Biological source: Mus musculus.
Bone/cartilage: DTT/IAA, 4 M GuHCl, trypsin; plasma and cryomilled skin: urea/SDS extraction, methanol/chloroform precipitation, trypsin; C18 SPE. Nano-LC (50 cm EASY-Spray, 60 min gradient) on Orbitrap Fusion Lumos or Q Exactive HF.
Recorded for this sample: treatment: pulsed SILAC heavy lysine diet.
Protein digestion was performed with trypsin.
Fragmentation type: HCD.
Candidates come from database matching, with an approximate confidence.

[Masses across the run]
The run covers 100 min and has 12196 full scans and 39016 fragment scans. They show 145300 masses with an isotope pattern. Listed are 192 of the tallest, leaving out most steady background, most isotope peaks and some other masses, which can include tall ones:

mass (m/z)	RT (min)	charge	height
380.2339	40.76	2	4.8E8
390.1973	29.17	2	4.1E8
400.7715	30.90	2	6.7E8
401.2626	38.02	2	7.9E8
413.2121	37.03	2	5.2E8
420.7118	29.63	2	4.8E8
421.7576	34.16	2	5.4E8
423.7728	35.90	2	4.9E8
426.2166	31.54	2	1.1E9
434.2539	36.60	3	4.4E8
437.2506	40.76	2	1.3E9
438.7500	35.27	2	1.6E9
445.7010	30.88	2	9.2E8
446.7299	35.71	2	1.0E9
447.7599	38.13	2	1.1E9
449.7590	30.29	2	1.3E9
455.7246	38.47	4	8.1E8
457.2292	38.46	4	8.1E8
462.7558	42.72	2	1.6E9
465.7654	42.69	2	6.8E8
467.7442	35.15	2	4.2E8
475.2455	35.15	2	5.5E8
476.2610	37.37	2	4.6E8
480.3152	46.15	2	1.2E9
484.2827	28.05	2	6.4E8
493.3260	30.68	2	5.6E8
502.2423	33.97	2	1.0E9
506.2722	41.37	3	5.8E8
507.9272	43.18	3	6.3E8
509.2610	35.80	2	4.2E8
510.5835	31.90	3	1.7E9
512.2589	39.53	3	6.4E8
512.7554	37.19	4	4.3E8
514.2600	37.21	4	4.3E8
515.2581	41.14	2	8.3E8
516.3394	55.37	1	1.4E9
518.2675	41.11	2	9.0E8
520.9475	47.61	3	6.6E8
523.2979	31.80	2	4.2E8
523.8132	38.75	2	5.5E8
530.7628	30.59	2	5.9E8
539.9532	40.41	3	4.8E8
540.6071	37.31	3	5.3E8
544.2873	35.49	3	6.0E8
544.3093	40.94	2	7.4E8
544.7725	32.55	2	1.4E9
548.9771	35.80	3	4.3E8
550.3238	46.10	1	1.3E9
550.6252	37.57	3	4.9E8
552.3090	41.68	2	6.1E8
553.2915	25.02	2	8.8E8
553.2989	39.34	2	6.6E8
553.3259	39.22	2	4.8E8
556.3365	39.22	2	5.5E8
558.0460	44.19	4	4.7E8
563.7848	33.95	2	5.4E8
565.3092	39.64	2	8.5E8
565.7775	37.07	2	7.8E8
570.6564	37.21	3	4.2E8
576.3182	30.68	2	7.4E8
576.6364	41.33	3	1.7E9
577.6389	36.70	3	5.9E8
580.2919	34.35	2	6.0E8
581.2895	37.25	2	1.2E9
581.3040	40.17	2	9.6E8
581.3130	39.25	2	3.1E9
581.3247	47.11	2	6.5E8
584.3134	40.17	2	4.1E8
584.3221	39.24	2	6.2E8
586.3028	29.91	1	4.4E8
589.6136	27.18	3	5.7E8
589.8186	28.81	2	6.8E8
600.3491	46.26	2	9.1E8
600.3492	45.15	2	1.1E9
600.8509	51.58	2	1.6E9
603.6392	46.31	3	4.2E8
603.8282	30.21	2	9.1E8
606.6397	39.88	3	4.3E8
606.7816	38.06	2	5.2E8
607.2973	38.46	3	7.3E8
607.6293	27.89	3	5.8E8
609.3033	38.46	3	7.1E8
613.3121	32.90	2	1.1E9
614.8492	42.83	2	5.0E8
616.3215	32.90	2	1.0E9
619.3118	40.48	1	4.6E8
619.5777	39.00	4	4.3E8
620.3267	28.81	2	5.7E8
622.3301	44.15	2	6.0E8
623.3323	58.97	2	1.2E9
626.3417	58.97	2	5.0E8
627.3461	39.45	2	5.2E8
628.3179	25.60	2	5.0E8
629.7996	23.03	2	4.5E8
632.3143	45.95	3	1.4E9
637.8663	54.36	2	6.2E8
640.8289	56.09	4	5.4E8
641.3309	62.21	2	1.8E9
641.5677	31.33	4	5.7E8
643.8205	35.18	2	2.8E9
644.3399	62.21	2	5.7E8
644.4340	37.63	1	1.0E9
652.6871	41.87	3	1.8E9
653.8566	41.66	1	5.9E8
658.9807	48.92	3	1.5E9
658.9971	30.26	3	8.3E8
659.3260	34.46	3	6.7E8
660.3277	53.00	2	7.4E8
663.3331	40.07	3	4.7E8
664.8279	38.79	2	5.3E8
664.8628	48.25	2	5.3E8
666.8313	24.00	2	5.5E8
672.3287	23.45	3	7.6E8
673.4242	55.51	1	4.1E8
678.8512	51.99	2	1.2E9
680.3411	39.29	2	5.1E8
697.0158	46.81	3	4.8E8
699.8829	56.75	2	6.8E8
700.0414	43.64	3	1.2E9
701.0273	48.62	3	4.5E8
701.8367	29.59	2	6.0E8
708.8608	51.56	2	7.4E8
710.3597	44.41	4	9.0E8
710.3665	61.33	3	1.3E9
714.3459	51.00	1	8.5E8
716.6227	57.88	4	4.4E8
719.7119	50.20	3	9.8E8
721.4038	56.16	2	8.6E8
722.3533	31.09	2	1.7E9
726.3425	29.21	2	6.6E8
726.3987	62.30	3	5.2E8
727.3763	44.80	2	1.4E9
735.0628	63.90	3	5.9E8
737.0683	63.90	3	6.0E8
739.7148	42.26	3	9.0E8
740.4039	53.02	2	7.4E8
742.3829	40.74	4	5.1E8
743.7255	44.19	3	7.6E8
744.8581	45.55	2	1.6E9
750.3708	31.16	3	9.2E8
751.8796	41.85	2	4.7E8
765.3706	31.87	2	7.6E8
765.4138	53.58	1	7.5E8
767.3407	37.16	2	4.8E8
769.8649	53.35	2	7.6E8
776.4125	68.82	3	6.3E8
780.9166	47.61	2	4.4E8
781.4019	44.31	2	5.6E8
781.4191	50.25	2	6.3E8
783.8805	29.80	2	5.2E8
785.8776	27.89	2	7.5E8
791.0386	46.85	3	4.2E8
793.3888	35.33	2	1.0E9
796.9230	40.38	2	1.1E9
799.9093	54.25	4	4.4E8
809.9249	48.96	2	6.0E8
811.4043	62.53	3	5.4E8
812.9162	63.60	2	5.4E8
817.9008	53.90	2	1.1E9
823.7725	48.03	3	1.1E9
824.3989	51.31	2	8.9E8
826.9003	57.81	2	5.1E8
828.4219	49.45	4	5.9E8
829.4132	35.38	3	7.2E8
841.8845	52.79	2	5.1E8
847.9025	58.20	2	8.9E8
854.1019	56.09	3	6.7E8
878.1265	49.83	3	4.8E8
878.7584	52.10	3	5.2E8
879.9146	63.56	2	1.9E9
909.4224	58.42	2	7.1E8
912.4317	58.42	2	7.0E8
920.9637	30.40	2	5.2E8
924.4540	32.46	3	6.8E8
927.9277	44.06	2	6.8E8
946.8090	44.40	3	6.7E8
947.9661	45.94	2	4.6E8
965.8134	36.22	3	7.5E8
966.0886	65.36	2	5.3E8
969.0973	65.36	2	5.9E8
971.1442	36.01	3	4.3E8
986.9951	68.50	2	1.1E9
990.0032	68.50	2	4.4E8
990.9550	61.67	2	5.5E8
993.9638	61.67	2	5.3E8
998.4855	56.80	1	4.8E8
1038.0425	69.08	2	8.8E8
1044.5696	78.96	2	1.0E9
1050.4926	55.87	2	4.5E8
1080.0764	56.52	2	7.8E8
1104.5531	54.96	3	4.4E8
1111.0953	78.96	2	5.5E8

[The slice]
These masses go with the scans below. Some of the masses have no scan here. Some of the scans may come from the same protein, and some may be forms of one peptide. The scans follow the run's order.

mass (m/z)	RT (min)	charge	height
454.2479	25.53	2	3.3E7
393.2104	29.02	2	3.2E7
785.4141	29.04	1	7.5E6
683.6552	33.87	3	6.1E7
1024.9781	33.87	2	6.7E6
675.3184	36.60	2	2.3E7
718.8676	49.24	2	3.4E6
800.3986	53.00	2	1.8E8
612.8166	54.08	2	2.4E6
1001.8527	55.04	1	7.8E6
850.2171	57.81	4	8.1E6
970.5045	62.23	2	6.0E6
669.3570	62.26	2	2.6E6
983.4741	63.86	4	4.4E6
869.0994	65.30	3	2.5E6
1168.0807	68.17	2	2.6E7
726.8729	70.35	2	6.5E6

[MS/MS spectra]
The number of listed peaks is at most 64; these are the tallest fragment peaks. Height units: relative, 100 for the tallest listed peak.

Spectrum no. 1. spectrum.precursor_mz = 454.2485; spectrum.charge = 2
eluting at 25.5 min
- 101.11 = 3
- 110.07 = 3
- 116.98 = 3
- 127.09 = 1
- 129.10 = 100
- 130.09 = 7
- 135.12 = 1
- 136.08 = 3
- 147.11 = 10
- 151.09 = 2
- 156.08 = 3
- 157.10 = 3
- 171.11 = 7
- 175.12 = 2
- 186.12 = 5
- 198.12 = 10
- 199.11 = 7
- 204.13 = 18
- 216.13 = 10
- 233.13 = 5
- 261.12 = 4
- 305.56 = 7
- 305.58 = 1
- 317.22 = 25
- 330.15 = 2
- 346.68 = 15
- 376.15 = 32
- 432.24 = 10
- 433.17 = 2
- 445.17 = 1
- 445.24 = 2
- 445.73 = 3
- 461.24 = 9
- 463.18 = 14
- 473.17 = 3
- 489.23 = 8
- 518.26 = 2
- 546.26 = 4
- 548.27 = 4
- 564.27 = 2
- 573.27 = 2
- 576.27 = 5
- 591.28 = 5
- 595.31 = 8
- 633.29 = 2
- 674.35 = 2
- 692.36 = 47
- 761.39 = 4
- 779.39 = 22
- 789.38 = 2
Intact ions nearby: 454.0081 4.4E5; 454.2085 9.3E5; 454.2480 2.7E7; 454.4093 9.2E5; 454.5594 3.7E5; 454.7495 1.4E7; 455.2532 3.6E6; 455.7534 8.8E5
What each peak is: a1 101.11; y1-H2O 129.10; y1-NH3 130.09; imm. Y 136.08; y1 147.11; IG internal 171.11; y2-H2O 186.12; b2-H2O 198.12; b2-NH3 199.11; y2 204.13; b2 216.13; PY-CO internal 233.13; PY internal 261.12; y3 317.22; y6^2 346.68; PYD internal 376.15; y4 432.24; p-H2O^2 445.24; p-NH3^2 445.73; SPYD internal 463.18; PYDI internal 489.23; PYDIG internal 546.26; b5-H2O 573.27; b5 591.28; y5 595.31; y6-H2O 674.35; y6 692.36; b7 761.39; y7 779.39
Matches: {"KSPYDIGK": "99%"}
From: Chitinase-like protein 3 (Chil3, O35744) (or a close relative)

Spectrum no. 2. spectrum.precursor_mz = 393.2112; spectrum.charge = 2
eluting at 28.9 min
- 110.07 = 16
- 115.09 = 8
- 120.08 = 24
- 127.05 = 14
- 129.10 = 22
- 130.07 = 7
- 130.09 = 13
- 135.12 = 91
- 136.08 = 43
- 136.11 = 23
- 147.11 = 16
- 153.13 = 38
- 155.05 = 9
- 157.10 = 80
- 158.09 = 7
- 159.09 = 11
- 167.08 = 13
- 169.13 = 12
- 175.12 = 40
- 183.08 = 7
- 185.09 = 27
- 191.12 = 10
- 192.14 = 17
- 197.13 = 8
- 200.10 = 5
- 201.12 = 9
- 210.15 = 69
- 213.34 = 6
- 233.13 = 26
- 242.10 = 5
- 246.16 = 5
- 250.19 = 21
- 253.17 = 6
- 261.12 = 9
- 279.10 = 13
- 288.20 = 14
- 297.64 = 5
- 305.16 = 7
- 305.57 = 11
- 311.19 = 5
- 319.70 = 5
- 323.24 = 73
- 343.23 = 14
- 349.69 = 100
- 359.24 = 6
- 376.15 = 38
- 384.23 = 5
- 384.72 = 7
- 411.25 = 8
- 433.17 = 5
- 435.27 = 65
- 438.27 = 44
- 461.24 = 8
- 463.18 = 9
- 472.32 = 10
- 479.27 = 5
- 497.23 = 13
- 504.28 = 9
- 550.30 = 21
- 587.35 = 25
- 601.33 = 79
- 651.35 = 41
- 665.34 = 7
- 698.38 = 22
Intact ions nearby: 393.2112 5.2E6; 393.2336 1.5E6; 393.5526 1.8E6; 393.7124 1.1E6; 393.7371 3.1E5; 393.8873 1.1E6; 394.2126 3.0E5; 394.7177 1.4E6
What each peak is: y1-H2O 135.12; imm. Y 136.08; y1-NH3 136.11; y1 153.13; a2 157.10; b2-H2O 167.08; b2 185.09; y2-H2O 192.14; y2 210.15; PY-CO internal 233.13; PY internal 261.12; YD internal 279.10; y3 323.24; y6^2 349.69; PYD internal 376.15; y4 438.27; b4 463.18; y5 601.33; y6 698.38
Matches: {"SPYDIGK[Label:13C(6)]": "99%"}
From: Chitinase-like protein 3 (Chil3, O35744) (or a close relative)

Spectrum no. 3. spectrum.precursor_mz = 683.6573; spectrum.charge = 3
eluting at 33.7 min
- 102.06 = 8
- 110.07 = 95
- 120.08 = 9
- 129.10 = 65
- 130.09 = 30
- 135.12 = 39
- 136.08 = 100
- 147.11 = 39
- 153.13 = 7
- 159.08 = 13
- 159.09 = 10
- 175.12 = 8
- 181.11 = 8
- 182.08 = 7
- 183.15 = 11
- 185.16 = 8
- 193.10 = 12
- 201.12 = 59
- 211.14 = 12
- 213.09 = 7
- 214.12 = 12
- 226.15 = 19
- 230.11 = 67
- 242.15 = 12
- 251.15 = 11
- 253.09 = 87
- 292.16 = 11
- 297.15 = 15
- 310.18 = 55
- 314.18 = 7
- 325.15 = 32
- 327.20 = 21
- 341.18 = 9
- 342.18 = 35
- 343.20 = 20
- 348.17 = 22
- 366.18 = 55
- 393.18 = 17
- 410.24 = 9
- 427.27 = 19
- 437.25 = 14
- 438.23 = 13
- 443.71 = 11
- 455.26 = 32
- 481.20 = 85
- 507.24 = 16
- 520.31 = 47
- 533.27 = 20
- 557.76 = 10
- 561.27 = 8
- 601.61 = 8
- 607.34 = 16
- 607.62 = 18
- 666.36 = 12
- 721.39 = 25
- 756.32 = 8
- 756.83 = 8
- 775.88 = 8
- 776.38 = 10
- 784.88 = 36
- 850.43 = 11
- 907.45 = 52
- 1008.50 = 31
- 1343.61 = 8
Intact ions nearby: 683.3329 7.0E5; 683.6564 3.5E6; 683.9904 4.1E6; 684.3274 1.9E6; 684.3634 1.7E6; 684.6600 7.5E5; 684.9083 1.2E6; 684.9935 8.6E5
What each peak is: imm. E 102.06; imm. H 110.07; y1-H2O 129.10; y1-NH3 130.09; imm. Y 136.08; y1 147.11; TG internal 159.08; PL-CO internal 183.15; a2 201.12; PL internal 211.14; DP internal 213.09; PK internal 226.15; LH internal 251.15; HD internal 253.09; y2-H2O 292.16; y2 310.18; DPK internal 341.18; b3-H2O 348.17; b3 366.18; b4 481.20; y4 520.31; PKDGY internal 561.27; y5 607.34; y16^3 607.62; y6 721.39; b14-H2O^2 756.32; b14-H2O^2 isotope 756.83; y14-H2O^2 775.88; y14-NH3^2 776.38; y14^2 784.88; y7 850.43; y8 907.45; y9 1008.50; y12 1343.61
Matches: {"DLHDPKDGYTGENSPLYK": "99%"}
From: Chitinase-like protein 3 (Chil3, O35744)

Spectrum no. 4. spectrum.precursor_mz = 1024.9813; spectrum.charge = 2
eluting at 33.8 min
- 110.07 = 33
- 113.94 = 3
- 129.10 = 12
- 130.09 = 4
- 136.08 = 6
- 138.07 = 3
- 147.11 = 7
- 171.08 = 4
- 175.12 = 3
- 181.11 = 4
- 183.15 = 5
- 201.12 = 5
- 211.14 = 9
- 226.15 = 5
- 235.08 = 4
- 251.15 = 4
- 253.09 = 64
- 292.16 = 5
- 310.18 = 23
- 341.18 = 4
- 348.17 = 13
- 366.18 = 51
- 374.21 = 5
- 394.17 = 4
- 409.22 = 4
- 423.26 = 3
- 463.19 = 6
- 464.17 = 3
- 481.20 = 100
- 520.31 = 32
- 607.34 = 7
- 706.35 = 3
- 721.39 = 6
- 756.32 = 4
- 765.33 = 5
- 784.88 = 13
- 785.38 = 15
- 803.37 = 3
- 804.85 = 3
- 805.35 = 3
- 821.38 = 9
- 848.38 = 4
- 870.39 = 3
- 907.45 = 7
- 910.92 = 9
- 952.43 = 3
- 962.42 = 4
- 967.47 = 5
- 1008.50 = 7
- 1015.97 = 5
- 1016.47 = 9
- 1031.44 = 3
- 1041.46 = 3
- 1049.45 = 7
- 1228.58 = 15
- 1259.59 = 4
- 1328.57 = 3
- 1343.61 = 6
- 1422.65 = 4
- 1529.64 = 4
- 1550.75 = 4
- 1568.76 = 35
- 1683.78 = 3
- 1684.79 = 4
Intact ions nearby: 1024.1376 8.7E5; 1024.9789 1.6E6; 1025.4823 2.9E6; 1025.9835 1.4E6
Same neutral mass as scan 3, at another charge and at about the same time. Recurring here: that scan's y2, y4, y5, y6, y8, y9, y12 and y14^2.
What each peak is: imm. H 110.07; y1-H2O 129.10; y1-NH3 130.09; imm. Y 136.08; y1 147.11; PL-CO internal 183.15; a2 201.12; PL internal 211.14; PK internal 226.15; LH internal 251.15; HD internal 253.09; y2-H2O 292.16; y2 310.18; DPK internal 341.18; b3-H2O 348.17; b3 366.18; PLY internal 374.21; y3 423.26; b4-H2O 463.19; b4 481.20; y4 520.31; y5 607.34; b6 706.35; y6 721.39; b14-H2O^2 756.32; b14^2 765.33; y14^2 784.88; y14^2 isotope 785.38; b7-H2O 803.37; b15-H2O^2 804.85; b15-H2O^2 isotope 805.35; b7 821.38; b16^2 870.39; y8 907.45; y16^2 910.92; y17^2 967.47; y9 1008.50; p-H2O^2 1015.97; p-NH3^2 1016.47; b9 1041.46; y11 1228.58; b12 1328.57; y12 1343.61; b14 1529.64; y14-H2O 1550.75; y14 1568.76; y15 1683.78; y15 isotope 1684.79
Matches: {"DLHDPKDGYTGENSPLYK": "99%"}
From: Chitinase-like protein 3 (Chil3, O35744)

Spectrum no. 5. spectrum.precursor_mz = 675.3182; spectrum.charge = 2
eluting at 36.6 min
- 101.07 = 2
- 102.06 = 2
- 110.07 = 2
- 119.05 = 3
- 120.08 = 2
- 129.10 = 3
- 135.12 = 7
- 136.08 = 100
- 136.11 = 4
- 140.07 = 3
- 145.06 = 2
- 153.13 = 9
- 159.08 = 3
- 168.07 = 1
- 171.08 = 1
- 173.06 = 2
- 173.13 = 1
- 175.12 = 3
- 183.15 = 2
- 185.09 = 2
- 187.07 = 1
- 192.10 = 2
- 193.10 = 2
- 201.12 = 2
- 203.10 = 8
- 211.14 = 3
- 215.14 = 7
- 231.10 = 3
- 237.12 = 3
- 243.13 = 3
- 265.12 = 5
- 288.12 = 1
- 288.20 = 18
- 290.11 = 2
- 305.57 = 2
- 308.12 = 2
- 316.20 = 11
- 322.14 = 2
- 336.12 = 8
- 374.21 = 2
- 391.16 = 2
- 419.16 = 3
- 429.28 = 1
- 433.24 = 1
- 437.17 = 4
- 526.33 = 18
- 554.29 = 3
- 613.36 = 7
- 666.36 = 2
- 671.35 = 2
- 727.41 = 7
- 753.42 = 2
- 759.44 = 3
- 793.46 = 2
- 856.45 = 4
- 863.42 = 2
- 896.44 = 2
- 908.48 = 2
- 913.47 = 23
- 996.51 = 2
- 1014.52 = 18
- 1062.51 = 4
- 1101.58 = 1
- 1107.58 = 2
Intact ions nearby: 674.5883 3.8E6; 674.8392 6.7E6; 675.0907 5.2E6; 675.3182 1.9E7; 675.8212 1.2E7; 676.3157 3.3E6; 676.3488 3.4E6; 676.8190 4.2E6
What each peak is: imm. E 102.06; y1-H2O 135.12; imm. Y 136.08; y1-NH3 136.11; a2 145.06; y1 153.13; TG internal 159.08; b2 173.06; PL-CO internal 183.15; SP internal 185.09; GE internal 187.07; PL internal 211.14; YT-CO internal 237.12; YT internal 265.12; TGE internal 288.12; a3 308.12; y2 316.20; GYT internal 322.14; b3 336.12; PLY internal 374.21; b4-H2O 419.16; y3 429.28; b4 437.17; y4 526.33; y5 613.36; y6 727.41; y7 856.45; y8-NH3 896.44; y8 913.47; y9-H2O 996.51; y9 1014.52
Matches: {"DGYTGENSPLYK[Label:13C(6)]": "99%"}
From: Chitinase-like protein 3 (Chil3, O35744)

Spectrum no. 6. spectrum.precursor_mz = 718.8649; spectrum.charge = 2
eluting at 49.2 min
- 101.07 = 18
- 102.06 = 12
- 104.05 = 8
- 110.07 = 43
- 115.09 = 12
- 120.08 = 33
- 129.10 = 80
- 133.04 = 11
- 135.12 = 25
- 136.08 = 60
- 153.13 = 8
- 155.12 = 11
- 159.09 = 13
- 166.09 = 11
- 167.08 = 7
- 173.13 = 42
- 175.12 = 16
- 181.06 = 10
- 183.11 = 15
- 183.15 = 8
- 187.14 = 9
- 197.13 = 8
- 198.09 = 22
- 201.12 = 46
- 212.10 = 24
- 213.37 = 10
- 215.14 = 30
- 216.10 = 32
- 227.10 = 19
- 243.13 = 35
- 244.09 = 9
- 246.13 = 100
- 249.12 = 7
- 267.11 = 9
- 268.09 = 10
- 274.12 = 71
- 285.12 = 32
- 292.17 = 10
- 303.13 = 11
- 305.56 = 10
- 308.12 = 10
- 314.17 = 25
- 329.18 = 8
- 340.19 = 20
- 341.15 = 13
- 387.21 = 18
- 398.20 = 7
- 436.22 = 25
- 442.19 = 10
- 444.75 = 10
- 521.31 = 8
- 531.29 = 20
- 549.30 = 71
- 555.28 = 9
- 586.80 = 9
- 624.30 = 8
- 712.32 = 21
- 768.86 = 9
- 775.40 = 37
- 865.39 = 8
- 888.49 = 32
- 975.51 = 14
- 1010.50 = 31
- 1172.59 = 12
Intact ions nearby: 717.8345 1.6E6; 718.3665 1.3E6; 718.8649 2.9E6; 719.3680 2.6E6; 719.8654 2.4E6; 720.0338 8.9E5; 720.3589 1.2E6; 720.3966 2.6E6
What each peak is: imm. Q 101.07; imm. E 102.06; imm. Y 136.08; SQS-H2O internal 285.12; SQS internal 303.13; b3 308.12; LSQ internal 329.18; IPE internal 340.19; b4 436.22; b8^2 444.75; a5 521.31; b5-H2O 531.29; b5 549.30; PELSQ internal 555.28; b11-H2O^2 586.80; b7 775.40; b8 888.49; b9 975.51; b11-H2O 1172.59
Matches: {"SGYKIPELSQSLD": "99%"}
From: Chitinase-like protein 3 (Chil3, O35744) (or a close relative)

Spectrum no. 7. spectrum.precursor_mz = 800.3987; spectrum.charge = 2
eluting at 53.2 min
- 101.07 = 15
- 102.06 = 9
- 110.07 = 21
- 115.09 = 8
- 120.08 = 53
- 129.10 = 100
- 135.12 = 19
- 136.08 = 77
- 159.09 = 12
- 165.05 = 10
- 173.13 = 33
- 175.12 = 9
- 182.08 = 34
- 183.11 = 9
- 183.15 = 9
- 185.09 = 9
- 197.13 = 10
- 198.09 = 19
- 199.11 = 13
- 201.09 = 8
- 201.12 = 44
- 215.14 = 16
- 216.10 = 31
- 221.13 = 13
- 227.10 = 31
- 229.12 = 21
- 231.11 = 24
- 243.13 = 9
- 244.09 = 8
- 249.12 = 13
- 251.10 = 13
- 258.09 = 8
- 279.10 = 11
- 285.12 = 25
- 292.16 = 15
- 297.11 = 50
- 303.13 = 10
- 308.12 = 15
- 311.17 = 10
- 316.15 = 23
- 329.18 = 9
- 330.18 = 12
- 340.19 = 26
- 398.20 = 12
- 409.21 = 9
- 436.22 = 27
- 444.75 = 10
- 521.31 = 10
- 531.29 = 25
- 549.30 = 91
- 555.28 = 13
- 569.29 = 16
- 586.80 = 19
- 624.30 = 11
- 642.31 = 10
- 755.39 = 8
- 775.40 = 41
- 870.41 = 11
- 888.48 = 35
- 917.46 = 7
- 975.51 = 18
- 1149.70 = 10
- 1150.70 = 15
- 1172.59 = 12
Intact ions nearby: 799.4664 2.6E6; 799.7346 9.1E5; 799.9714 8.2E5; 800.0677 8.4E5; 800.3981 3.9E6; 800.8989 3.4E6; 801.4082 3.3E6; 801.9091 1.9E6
Relative to scan 6, this peptide measures about 163.07 Da heavier. Shared peaks include that scan's b3, b4, b5, b7, b8, b8^2 and b9.
What each peak is: imm. Q 101.07; imm. E 102.06; imm. Y 136.08; y1 182.08; y2-H2O 279.10; SQS-H2O internal 285.12; y2 297.11; SQS internal 303.13; b3 308.12; LSQ-H2O internal 311.17; SLD internal 316.15; LSQ internal 329.18; IPE internal 340.19; b4 436.22; b8^2 444.75; a5 521.31; b5-H2O 531.29; b5 549.30; PELSQ internal 555.28; b11-H2O^2 586.80; PELSQS internal 642.31; b7 775.40; b8 888.48; b9 975.51; b11-H2O 1172.59
Matches: {"SGYKIPELSQSLDY": "99%"}
From: Chitinase-like protein 3 (Chil3, O35744) (or a close relative)

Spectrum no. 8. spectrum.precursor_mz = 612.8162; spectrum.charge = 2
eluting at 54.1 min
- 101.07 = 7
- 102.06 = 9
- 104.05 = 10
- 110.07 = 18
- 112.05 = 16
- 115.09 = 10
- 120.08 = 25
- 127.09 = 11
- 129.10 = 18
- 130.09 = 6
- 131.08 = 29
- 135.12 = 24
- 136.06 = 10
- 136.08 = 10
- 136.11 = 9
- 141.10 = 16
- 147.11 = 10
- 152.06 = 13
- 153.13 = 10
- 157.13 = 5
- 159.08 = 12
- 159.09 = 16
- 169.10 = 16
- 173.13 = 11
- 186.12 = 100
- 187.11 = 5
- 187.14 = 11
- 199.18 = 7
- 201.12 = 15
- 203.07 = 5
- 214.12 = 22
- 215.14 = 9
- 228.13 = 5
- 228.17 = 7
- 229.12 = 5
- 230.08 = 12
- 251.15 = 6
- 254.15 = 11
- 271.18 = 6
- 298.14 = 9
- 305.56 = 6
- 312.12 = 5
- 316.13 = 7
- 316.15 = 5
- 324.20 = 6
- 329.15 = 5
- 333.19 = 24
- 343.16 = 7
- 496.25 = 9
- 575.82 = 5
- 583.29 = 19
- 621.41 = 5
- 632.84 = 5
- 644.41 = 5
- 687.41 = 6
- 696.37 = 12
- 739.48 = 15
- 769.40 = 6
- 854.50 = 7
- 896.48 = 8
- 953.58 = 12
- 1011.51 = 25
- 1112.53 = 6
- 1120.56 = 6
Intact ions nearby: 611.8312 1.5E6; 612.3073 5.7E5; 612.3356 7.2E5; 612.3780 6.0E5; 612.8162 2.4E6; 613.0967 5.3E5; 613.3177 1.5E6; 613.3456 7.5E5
What each peak is: y1-H2O 129.10; y1-NH3 130.09; imm. Y 136.08; y1 147.11; imm. W 159.09; a2 186.12; b2 214.12; DSI-H2O internal 298.14; b3-NH3 312.12; DSI internal 316.15; b3 329.15; y2 333.19; y3 496.25; y4 583.29; y5 696.37; y7 896.48; y8 1011.51
Matches: {"NVDSIISYWK": "99%"}
From: Chitinase-like protein 3 (Chil3, O35744)

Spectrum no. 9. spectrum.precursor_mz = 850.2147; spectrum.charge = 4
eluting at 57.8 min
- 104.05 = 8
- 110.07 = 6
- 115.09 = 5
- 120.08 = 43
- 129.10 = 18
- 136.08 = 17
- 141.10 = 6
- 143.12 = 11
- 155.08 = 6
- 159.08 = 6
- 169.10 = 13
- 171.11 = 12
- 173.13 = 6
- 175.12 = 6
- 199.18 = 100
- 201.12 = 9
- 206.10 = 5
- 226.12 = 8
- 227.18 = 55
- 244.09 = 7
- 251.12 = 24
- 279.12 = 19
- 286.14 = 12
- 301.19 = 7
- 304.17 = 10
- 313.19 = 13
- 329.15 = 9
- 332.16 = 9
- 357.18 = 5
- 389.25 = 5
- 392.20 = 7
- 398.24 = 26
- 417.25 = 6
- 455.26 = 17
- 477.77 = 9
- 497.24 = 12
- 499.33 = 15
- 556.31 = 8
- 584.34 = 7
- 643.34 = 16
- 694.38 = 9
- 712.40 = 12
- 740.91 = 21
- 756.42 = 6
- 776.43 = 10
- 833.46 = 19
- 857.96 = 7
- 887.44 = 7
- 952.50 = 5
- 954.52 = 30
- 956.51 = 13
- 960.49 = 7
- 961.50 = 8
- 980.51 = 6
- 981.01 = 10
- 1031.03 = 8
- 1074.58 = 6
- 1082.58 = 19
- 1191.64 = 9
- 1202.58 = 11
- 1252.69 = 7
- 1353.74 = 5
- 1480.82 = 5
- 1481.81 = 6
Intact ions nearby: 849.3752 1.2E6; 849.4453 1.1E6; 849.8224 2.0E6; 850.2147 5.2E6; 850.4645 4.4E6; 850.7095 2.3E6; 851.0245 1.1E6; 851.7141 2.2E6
What each peak is: imm. H 110.07; imm. F 120.08; y1-H2O 129.10; imm. Y 136.08; PA-CO internal 141.10; GI-CO internal 143.12; GP internal 155.08; TG internal 159.08; PA internal 169.10; GI internal 171.11; LS-CO internal 173.13; a2 199.18; LS internal 201.12; GAP internal 226.12; b2 227.18; y3 301.19; VGF internal 304.17; PSK internal 313.19; PAY internal 332.16; y4 398.24; IVGF internal 417.25; y5 455.26; y10^2 477.77; y6 556.31; PSKTGI internal 584.34; y7 643.34; y8 756.42; y17-NH3^2 776.43; y18^2 833.46; y10 954.52; y29^3 956.51; y12 1082.58; y14 1252.69; y15 1353.74
Matches: {"LIVGFPAYGHTFILSDPSKTGIGAPTISTGPPGK via the M+1 peak": "90%"}
From: Chitinase-like protein 3 (Chil3, O35744)

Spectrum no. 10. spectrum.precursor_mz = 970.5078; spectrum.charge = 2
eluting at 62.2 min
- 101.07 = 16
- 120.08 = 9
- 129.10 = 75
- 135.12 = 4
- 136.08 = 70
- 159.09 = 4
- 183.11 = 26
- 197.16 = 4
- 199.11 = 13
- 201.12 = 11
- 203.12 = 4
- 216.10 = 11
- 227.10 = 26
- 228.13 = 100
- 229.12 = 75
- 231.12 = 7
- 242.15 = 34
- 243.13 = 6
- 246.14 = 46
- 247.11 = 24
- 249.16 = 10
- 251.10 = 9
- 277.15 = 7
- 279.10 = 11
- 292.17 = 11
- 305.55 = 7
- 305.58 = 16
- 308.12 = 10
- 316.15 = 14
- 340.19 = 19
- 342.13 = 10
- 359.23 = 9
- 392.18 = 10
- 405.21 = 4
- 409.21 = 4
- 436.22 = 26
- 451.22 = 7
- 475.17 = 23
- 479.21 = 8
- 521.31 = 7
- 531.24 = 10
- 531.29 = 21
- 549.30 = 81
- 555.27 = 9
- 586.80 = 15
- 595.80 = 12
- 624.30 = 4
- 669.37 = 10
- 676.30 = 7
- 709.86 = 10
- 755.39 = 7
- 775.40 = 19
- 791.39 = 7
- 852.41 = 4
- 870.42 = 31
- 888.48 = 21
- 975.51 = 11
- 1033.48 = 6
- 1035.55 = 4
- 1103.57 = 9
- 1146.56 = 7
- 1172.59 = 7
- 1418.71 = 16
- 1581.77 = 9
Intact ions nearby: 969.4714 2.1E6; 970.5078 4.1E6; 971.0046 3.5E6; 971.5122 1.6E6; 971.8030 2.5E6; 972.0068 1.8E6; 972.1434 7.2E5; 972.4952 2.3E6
Relative to scan 7, this peptide measures about 340.22 Da heavier. The peaks in common include scan 7's b3, b4, b5, b7, b8 and b9.
What each peak is: imm. Q 101.07; imm. Y 136.08; LS-H2O internal 183.11; PE-CO internal 199.11; LS internal 201.12; SQ internal 216.10; PE internal 227.10; y2-H2O 228.13; y2-NH3 229.12; IQ internal 242.15; EL internal 243.13; y2 246.14; YI-CO internal 249.16; DY-CO internal 251.10; YI internal 277.15; DY internal 279.10; YK internal 292.17; b3 308.12; SLD internal 316.15; IPE internal 340.19; y3 359.23; LDY internal 392.18; YIQ internal 405.21; b4 436.22; SLDY internal 479.21; a5 521.31; b5-H2O 531.29; b5 549.30; PELSQ internal 555.27; b11-H2O^2 586.80; b11^2 595.80; b13^2 709.86; b7 775.40; b14^2 791.39; b8 888.48; b9 975.51; b10 1103.57; b11-H2O 1172.59; b13 1418.71; b14 1581.77
Matches: {"SGYKIPELSQSLDYIQV": "99%"}
From: Chitinase-like protein 3 (Chil3, O35744) (or a close relative)

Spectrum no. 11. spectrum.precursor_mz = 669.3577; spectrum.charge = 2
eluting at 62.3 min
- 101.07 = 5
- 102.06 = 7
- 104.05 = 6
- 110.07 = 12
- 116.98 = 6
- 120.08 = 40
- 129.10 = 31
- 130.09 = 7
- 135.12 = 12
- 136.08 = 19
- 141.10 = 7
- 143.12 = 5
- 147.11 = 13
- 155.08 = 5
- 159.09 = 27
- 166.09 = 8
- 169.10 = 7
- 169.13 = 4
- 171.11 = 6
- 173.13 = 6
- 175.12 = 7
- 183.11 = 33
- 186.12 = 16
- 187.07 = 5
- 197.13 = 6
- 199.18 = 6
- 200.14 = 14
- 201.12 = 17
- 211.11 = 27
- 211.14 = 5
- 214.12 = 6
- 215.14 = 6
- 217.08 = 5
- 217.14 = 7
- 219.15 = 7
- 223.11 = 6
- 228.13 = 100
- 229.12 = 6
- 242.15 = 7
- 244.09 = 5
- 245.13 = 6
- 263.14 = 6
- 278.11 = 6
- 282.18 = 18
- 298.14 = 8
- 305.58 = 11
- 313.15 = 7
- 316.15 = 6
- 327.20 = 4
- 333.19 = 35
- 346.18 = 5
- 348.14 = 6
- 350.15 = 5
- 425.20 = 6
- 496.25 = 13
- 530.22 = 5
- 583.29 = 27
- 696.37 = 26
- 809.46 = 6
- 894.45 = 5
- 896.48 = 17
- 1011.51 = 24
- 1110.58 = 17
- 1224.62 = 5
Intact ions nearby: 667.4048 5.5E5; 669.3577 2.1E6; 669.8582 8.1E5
Against scan 8, the neutral mass is about 113.08 Da heavier. The peaks in common include that scan's y1, y2, y3, y4, y5, y7 and y8. Shifted by that mass: that scan's b2 to 327.20 (b3 here).
What each peak is: y1-H2O 129.10; y1-NH3 130.09; imm. Y 136.08; y1 147.11; imm. W 159.09; SI-CO internal 173.13; SI-H2O internal 183.11; NV-CO internal 186.12; a2 200.14; SI internal 201.12; b2-NH3 211.11; NV internal 214.12; b2 228.13; DSI-H2O internal 298.14; DSI internal 316.15; b3 327.20; y2 333.19; YW internal 350.15; b4-NH3 425.20; y3 496.25; y4 583.29; y5 696.37; y6 809.46; y7 896.48; y8 1011.51; y9 1110.58; y10 1224.62
Matches: {"LNVDSIISYWK": "99%"}
From: Chitinase-like protein 3 (Chil3, O35744)

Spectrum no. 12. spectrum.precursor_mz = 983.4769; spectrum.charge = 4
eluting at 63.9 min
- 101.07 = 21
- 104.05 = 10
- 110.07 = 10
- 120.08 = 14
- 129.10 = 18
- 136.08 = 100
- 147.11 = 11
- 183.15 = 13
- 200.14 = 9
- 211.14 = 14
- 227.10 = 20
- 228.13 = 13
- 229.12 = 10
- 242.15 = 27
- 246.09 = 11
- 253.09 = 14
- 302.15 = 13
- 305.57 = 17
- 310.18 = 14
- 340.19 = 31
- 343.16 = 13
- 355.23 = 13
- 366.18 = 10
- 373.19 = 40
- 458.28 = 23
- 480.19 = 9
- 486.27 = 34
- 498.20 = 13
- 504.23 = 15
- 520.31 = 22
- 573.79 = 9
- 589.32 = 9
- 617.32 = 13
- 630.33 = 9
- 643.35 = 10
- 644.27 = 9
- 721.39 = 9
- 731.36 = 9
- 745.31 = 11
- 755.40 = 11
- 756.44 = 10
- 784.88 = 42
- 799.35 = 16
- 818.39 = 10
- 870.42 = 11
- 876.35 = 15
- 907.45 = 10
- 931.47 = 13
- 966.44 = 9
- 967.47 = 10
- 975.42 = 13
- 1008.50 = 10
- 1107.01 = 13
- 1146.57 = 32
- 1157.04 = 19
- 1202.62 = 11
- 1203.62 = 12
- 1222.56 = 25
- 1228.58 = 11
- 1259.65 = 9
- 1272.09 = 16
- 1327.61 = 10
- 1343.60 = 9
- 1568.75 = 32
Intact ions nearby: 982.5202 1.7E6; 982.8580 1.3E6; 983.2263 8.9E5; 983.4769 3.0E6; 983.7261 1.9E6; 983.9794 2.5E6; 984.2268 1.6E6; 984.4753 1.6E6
What each peak is: imm. Q 101.07; imm. M 104.05; imm. H 110.07; y1-H2O 129.10; imm. Y 136.08; y1 147.11; a2 183.15; QV-CO internal 200.14; b2 211.14; PE internal 227.10; QV internal 228.13; LD internal 229.12; IQ internal 242.15; HD internal 253.09; y2 310.18; b3 340.19; DLH internal 366.18; y4 520.31; y6 721.39; b7 755.40; y14^2 784.88; y8 907.45; y17^2 967.47; y9 1008.50; b10 1146.57; y20^2 1157.04; y21^2 1222.56; y11 1228.58; b11 1259.65; y22^2 1272.09; y23-NH3^2 1327.61; y12 1343.60; y14 1568.75
Matches: {"IPELSQSLDYIQVMTYDLHDPKDGYTGENSPLYK via the M+1 peak": "98%"}
From: Chitinase-like protein 3 (Chil3, O35744)

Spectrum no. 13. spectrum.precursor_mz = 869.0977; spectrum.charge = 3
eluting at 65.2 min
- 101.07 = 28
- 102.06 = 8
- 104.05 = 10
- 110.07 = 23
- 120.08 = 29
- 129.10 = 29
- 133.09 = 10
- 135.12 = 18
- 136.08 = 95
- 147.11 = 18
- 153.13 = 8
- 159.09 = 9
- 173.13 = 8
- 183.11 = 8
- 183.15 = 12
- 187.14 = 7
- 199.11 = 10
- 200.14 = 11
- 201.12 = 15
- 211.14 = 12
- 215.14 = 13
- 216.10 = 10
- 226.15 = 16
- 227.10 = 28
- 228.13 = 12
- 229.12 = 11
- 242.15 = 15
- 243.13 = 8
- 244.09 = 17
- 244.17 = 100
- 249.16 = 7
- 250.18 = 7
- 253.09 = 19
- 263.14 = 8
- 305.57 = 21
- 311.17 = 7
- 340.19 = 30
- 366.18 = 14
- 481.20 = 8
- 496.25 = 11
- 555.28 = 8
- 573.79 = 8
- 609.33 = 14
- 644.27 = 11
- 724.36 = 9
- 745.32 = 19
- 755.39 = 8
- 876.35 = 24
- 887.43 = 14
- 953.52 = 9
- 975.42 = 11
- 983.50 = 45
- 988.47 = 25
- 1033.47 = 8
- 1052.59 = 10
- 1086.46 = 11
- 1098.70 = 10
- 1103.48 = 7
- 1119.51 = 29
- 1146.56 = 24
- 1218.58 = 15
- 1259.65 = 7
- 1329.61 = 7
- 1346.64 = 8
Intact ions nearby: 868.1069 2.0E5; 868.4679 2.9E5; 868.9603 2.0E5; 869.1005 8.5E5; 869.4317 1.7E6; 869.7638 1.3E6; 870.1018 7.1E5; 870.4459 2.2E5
What each peak is: imm. Q 101.07; imm. E 102.06; imm. M 104.05; imm. H 110.07; y1-H2O 129.10; imm. Y 136.08; y1 147.11; LS-CO internal 173.13; LS-H2O internal 183.11; a2 183.15; PE-CO internal 199.11; QV-CO internal 200.14; LS internal 201.12; b2 211.14; EL-CO internal 215.14; SQ internal 216.10; y2-H2O 226.15; PE internal 227.10; QV internal 228.13; LD internal 229.12; IQ internal 242.15; EL internal 243.13; y2 244.17; HD internal 253.09; b3 340.19; DLH internal 366.18; DLHD internal 481.20; y4 496.25; PELSQ internal 555.28; y5 609.33; y6 724.36; b7 755.39; y7 887.43; b9 983.50; y8 988.47; y9 1119.51; b10 1146.56; y10 1218.58; b11 1259.65; y11-NH3 1329.61; y11 1346.64
Matches: {"IPELSQSLDYIQVMTYDLHDPK": "99%"}
From: Chitinase-like protein 3 (Chil3, O35744) (or a close relative)

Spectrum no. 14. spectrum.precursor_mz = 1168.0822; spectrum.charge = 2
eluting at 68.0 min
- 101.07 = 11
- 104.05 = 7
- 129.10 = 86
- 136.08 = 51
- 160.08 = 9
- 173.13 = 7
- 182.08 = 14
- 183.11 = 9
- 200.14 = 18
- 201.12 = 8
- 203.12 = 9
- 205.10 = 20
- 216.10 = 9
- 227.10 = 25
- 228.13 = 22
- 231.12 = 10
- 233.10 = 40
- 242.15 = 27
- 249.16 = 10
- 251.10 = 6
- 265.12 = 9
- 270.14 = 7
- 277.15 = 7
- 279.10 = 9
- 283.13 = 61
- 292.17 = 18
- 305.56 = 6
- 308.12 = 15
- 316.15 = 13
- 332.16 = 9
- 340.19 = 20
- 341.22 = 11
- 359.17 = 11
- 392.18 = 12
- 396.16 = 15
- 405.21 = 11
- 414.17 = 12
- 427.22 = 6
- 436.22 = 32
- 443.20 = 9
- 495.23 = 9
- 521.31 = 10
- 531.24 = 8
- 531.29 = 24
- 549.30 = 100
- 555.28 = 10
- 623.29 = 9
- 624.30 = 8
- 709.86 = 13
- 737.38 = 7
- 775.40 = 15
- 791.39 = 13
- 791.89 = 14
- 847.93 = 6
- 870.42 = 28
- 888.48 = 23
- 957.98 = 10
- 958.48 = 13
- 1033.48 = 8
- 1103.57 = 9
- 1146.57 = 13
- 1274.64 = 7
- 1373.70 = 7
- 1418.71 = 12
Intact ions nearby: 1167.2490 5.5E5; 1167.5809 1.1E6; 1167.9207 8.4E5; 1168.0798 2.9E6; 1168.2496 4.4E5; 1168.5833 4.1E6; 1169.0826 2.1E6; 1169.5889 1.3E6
Against scan 10, the neutral mass is about 395.15 Da heavier. The peaks in common include that scan's b4, b5, b7, b8, b10, b13, b13^2 and b14^2.
What each peak is: imm. Q 101.07; imm. M 104.05; imm. Y 136.08; LS-CO internal 173.13; y1 182.08; LS-H2O internal 183.11; QV-CO internal 200.14; LS internal 201.12; VM-CO internal 203.12; MT-CO internal 205.10; SQ internal 216.10; PE internal 227.10; QV internal 228.13; VM internal 231.12; MT internal 233.10; IQ internal 242.15; YI-CO internal 249.16; DY-CO internal 251.10; y2-H2O 265.12; YI internal 277.15; DY internal 279.10; y2 283.13; YK internal 292.17; b3 308.12; SLD internal 316.15; VMT internal 332.16; IPE internal 340.19; IQV internal 341.22; QVM internal 359.17; LDY internal 392.18; y3-H2O 396.16; YIQ internal 405.21; y3 414.17; PELS internal 427.22; b4 436.22; y4-H2O 495.23; a5 521.31; b5-H2O 531.29; b5 549.30; PELSQ internal 555.28; y5-H2O 623.29; b13^2 709.86; b7 775.40; b14^2 791.39; b14^2 isotope 791.89; b15^2 847.93; b8 888.48; b9-NH3 958.48; b10 1103.57; b13 1418.71
Matches: {"SGYKIPELSQSLDYIQVMTY": "99%"}
From: Chitinase-like protein 3 (Chil3, O35744) (or a close relative)

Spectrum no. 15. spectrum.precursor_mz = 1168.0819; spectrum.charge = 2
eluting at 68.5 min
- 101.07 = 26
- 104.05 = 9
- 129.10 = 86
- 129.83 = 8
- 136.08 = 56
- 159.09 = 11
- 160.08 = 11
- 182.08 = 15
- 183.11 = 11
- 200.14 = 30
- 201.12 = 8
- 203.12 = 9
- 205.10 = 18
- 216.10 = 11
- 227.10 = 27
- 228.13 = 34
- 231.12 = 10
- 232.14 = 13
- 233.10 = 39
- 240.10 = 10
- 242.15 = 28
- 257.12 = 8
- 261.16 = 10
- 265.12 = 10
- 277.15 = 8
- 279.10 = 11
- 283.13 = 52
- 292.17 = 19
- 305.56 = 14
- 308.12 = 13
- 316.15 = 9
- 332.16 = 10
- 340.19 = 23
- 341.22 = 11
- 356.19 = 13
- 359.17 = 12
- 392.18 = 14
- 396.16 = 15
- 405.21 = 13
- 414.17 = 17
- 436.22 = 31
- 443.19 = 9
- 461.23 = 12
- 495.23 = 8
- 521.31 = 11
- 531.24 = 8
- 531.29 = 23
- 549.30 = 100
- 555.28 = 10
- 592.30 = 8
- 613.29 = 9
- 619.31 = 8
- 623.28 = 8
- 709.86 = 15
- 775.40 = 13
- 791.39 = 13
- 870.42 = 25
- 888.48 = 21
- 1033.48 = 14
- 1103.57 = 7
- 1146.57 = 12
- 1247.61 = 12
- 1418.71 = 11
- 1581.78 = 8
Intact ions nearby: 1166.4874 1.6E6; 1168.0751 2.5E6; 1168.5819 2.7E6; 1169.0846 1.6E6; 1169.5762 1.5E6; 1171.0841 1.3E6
Same precursor as scan 14 and at about the same time. Recurring here: scan 14's b8, b10, b13, b13^2, b14^2, y1, y2 and y3.
What each peak is: imm. Q 101.07; imm. M 104.05; imm. Y 136.08; y1 182.08; y2-H2O 265.12; y2 283.13; b3 308.12; SLD internal 316.15; VMT internal 332.16; IPE internal 340.19; IQV internal 341.22; QVM internal 359.17; LDY internal 392.18; y3-H2O 396.16; YIQ internal 405.21; y3 414.17; b4 436.22; y4-H2O 495.23; a5 521.31; b5-H2O 531.29; b5 549.30; PELSQ internal 555.28; y5-H2O 623.28; b13^2 709.86; b7 775.40; b14^2 791.39; b8 888.48; b10 1103.57; b13 1418.71; b14 1581.78
Matches: {"SGYKIPELSQSLDYIQVMTY": "99%"}
From: Chitinase-like protein 3 (Chil3, O35744) (or a close relative)

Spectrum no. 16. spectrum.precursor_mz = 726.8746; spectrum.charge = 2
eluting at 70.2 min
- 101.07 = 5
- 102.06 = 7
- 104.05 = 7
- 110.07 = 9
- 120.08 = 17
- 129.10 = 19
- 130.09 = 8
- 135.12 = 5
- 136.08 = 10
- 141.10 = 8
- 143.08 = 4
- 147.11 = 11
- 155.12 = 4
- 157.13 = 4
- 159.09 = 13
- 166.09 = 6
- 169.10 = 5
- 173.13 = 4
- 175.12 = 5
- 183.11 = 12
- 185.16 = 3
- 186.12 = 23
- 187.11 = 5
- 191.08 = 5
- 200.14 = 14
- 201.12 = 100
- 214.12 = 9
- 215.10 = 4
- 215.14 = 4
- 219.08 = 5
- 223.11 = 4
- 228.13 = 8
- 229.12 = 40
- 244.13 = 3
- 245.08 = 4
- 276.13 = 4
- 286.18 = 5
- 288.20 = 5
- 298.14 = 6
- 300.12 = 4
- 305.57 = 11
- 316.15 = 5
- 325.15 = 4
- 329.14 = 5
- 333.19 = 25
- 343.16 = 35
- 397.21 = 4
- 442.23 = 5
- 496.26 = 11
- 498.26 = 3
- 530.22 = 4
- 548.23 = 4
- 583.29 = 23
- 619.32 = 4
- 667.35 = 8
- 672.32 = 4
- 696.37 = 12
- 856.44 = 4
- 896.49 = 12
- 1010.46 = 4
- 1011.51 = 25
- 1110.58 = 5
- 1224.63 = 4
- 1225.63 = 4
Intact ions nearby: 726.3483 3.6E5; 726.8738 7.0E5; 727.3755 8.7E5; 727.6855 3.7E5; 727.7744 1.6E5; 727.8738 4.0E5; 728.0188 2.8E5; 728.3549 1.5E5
Relative to scan 11, this peptide measures about 115.03 Da heavier. Recurring here: scan 11's y2, y3, y4, y5, y7, y8, y9 and y10. Moved by the same mass: that scan's b2 to 343.16 (b3 here), b3 to 442.23 (b4 here).
What each peak is: y1-H2O 129.10; y1-NH3 130.09; imm. Y 136.08; y1 147.11; imm. W 159.09; NV-CO internal 186.12; VD-CO internal 187.11; LN-CO internal 200.14; a2 201.12; NV internal 214.12; VD internal 215.10; LN internal 228.13; b2 229.12; DSI-H2O internal 298.14; DSI internal 316.15; b3-H2O 325.15; NVD internal 329.14; y2 333.19; b3 343.16; b4 442.23; y3 496.26; y4 583.29; y5 696.37; y7 896.49; y8 1011.51; y9 1110.58; y10 1224.63; y10 isotope 1225.63
Matches: {"DLNVDSIISYWK": "99%"}
From: Chitinase-like protein 3 (Chil3, O35744)

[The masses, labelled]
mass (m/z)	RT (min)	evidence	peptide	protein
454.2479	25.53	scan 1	KSPYDIGK	Chil3 (or a close relative)
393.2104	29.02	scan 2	SPYDIGK[Label:13C(6)]	Chil3 (or a close relative)
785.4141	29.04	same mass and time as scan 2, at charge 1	SPYDIGK[Label:13C(6)]	Chil3 (or a close relative)
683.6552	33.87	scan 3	DLHDPKDGYTGENSPLYK	Chil3
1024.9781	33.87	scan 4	DLHDPKDGYTGENSPLYK	Chil3
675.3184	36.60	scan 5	DGYTGENSPLYK[Label:13C(6)]	Chil3
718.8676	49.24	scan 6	SGYKIPELSQSLD	Chil3 (or a close relative)
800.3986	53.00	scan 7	SGYKIPELSQSLDY	Chil3 (or a close relative)
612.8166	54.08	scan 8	NVDSIISYWK	Chil3
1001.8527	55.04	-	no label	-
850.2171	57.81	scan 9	LIVGFPAYGHTFILSDPSKTGIGAPTISTGPPGK via the M+1 peak	Chil3
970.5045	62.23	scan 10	SGYKIPELSQSLDYIQV	Chil3 (or a close relative)
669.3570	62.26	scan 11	LNVDSIISYWK	Chil3
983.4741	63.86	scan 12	IPELSQSLDYIQVMTYDLHDPKDGYTGENSPLYK via the M+1 peak	Chil3
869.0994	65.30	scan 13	IPELSQSLDYIQVMTYDLHDPK	Chil3 (or a close relative)
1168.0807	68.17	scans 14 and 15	SGYKIPELSQSLDYIQVMTY	Chil3 (or a close relative)
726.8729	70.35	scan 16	DLNVDSIISYWK	Chil3

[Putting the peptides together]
- Scans 1, 2, 3, 4, 5, 6, 7, 8, 9, 10, 11, 12, 13, 14, 15 and 16: 14 peptides of Chitinase-like protein 3 (Chil3, O35744). These scans cover residues 193-237, 240-251 and 260-293 of its 398 residues. 7 of the peptides could also come from a close relative.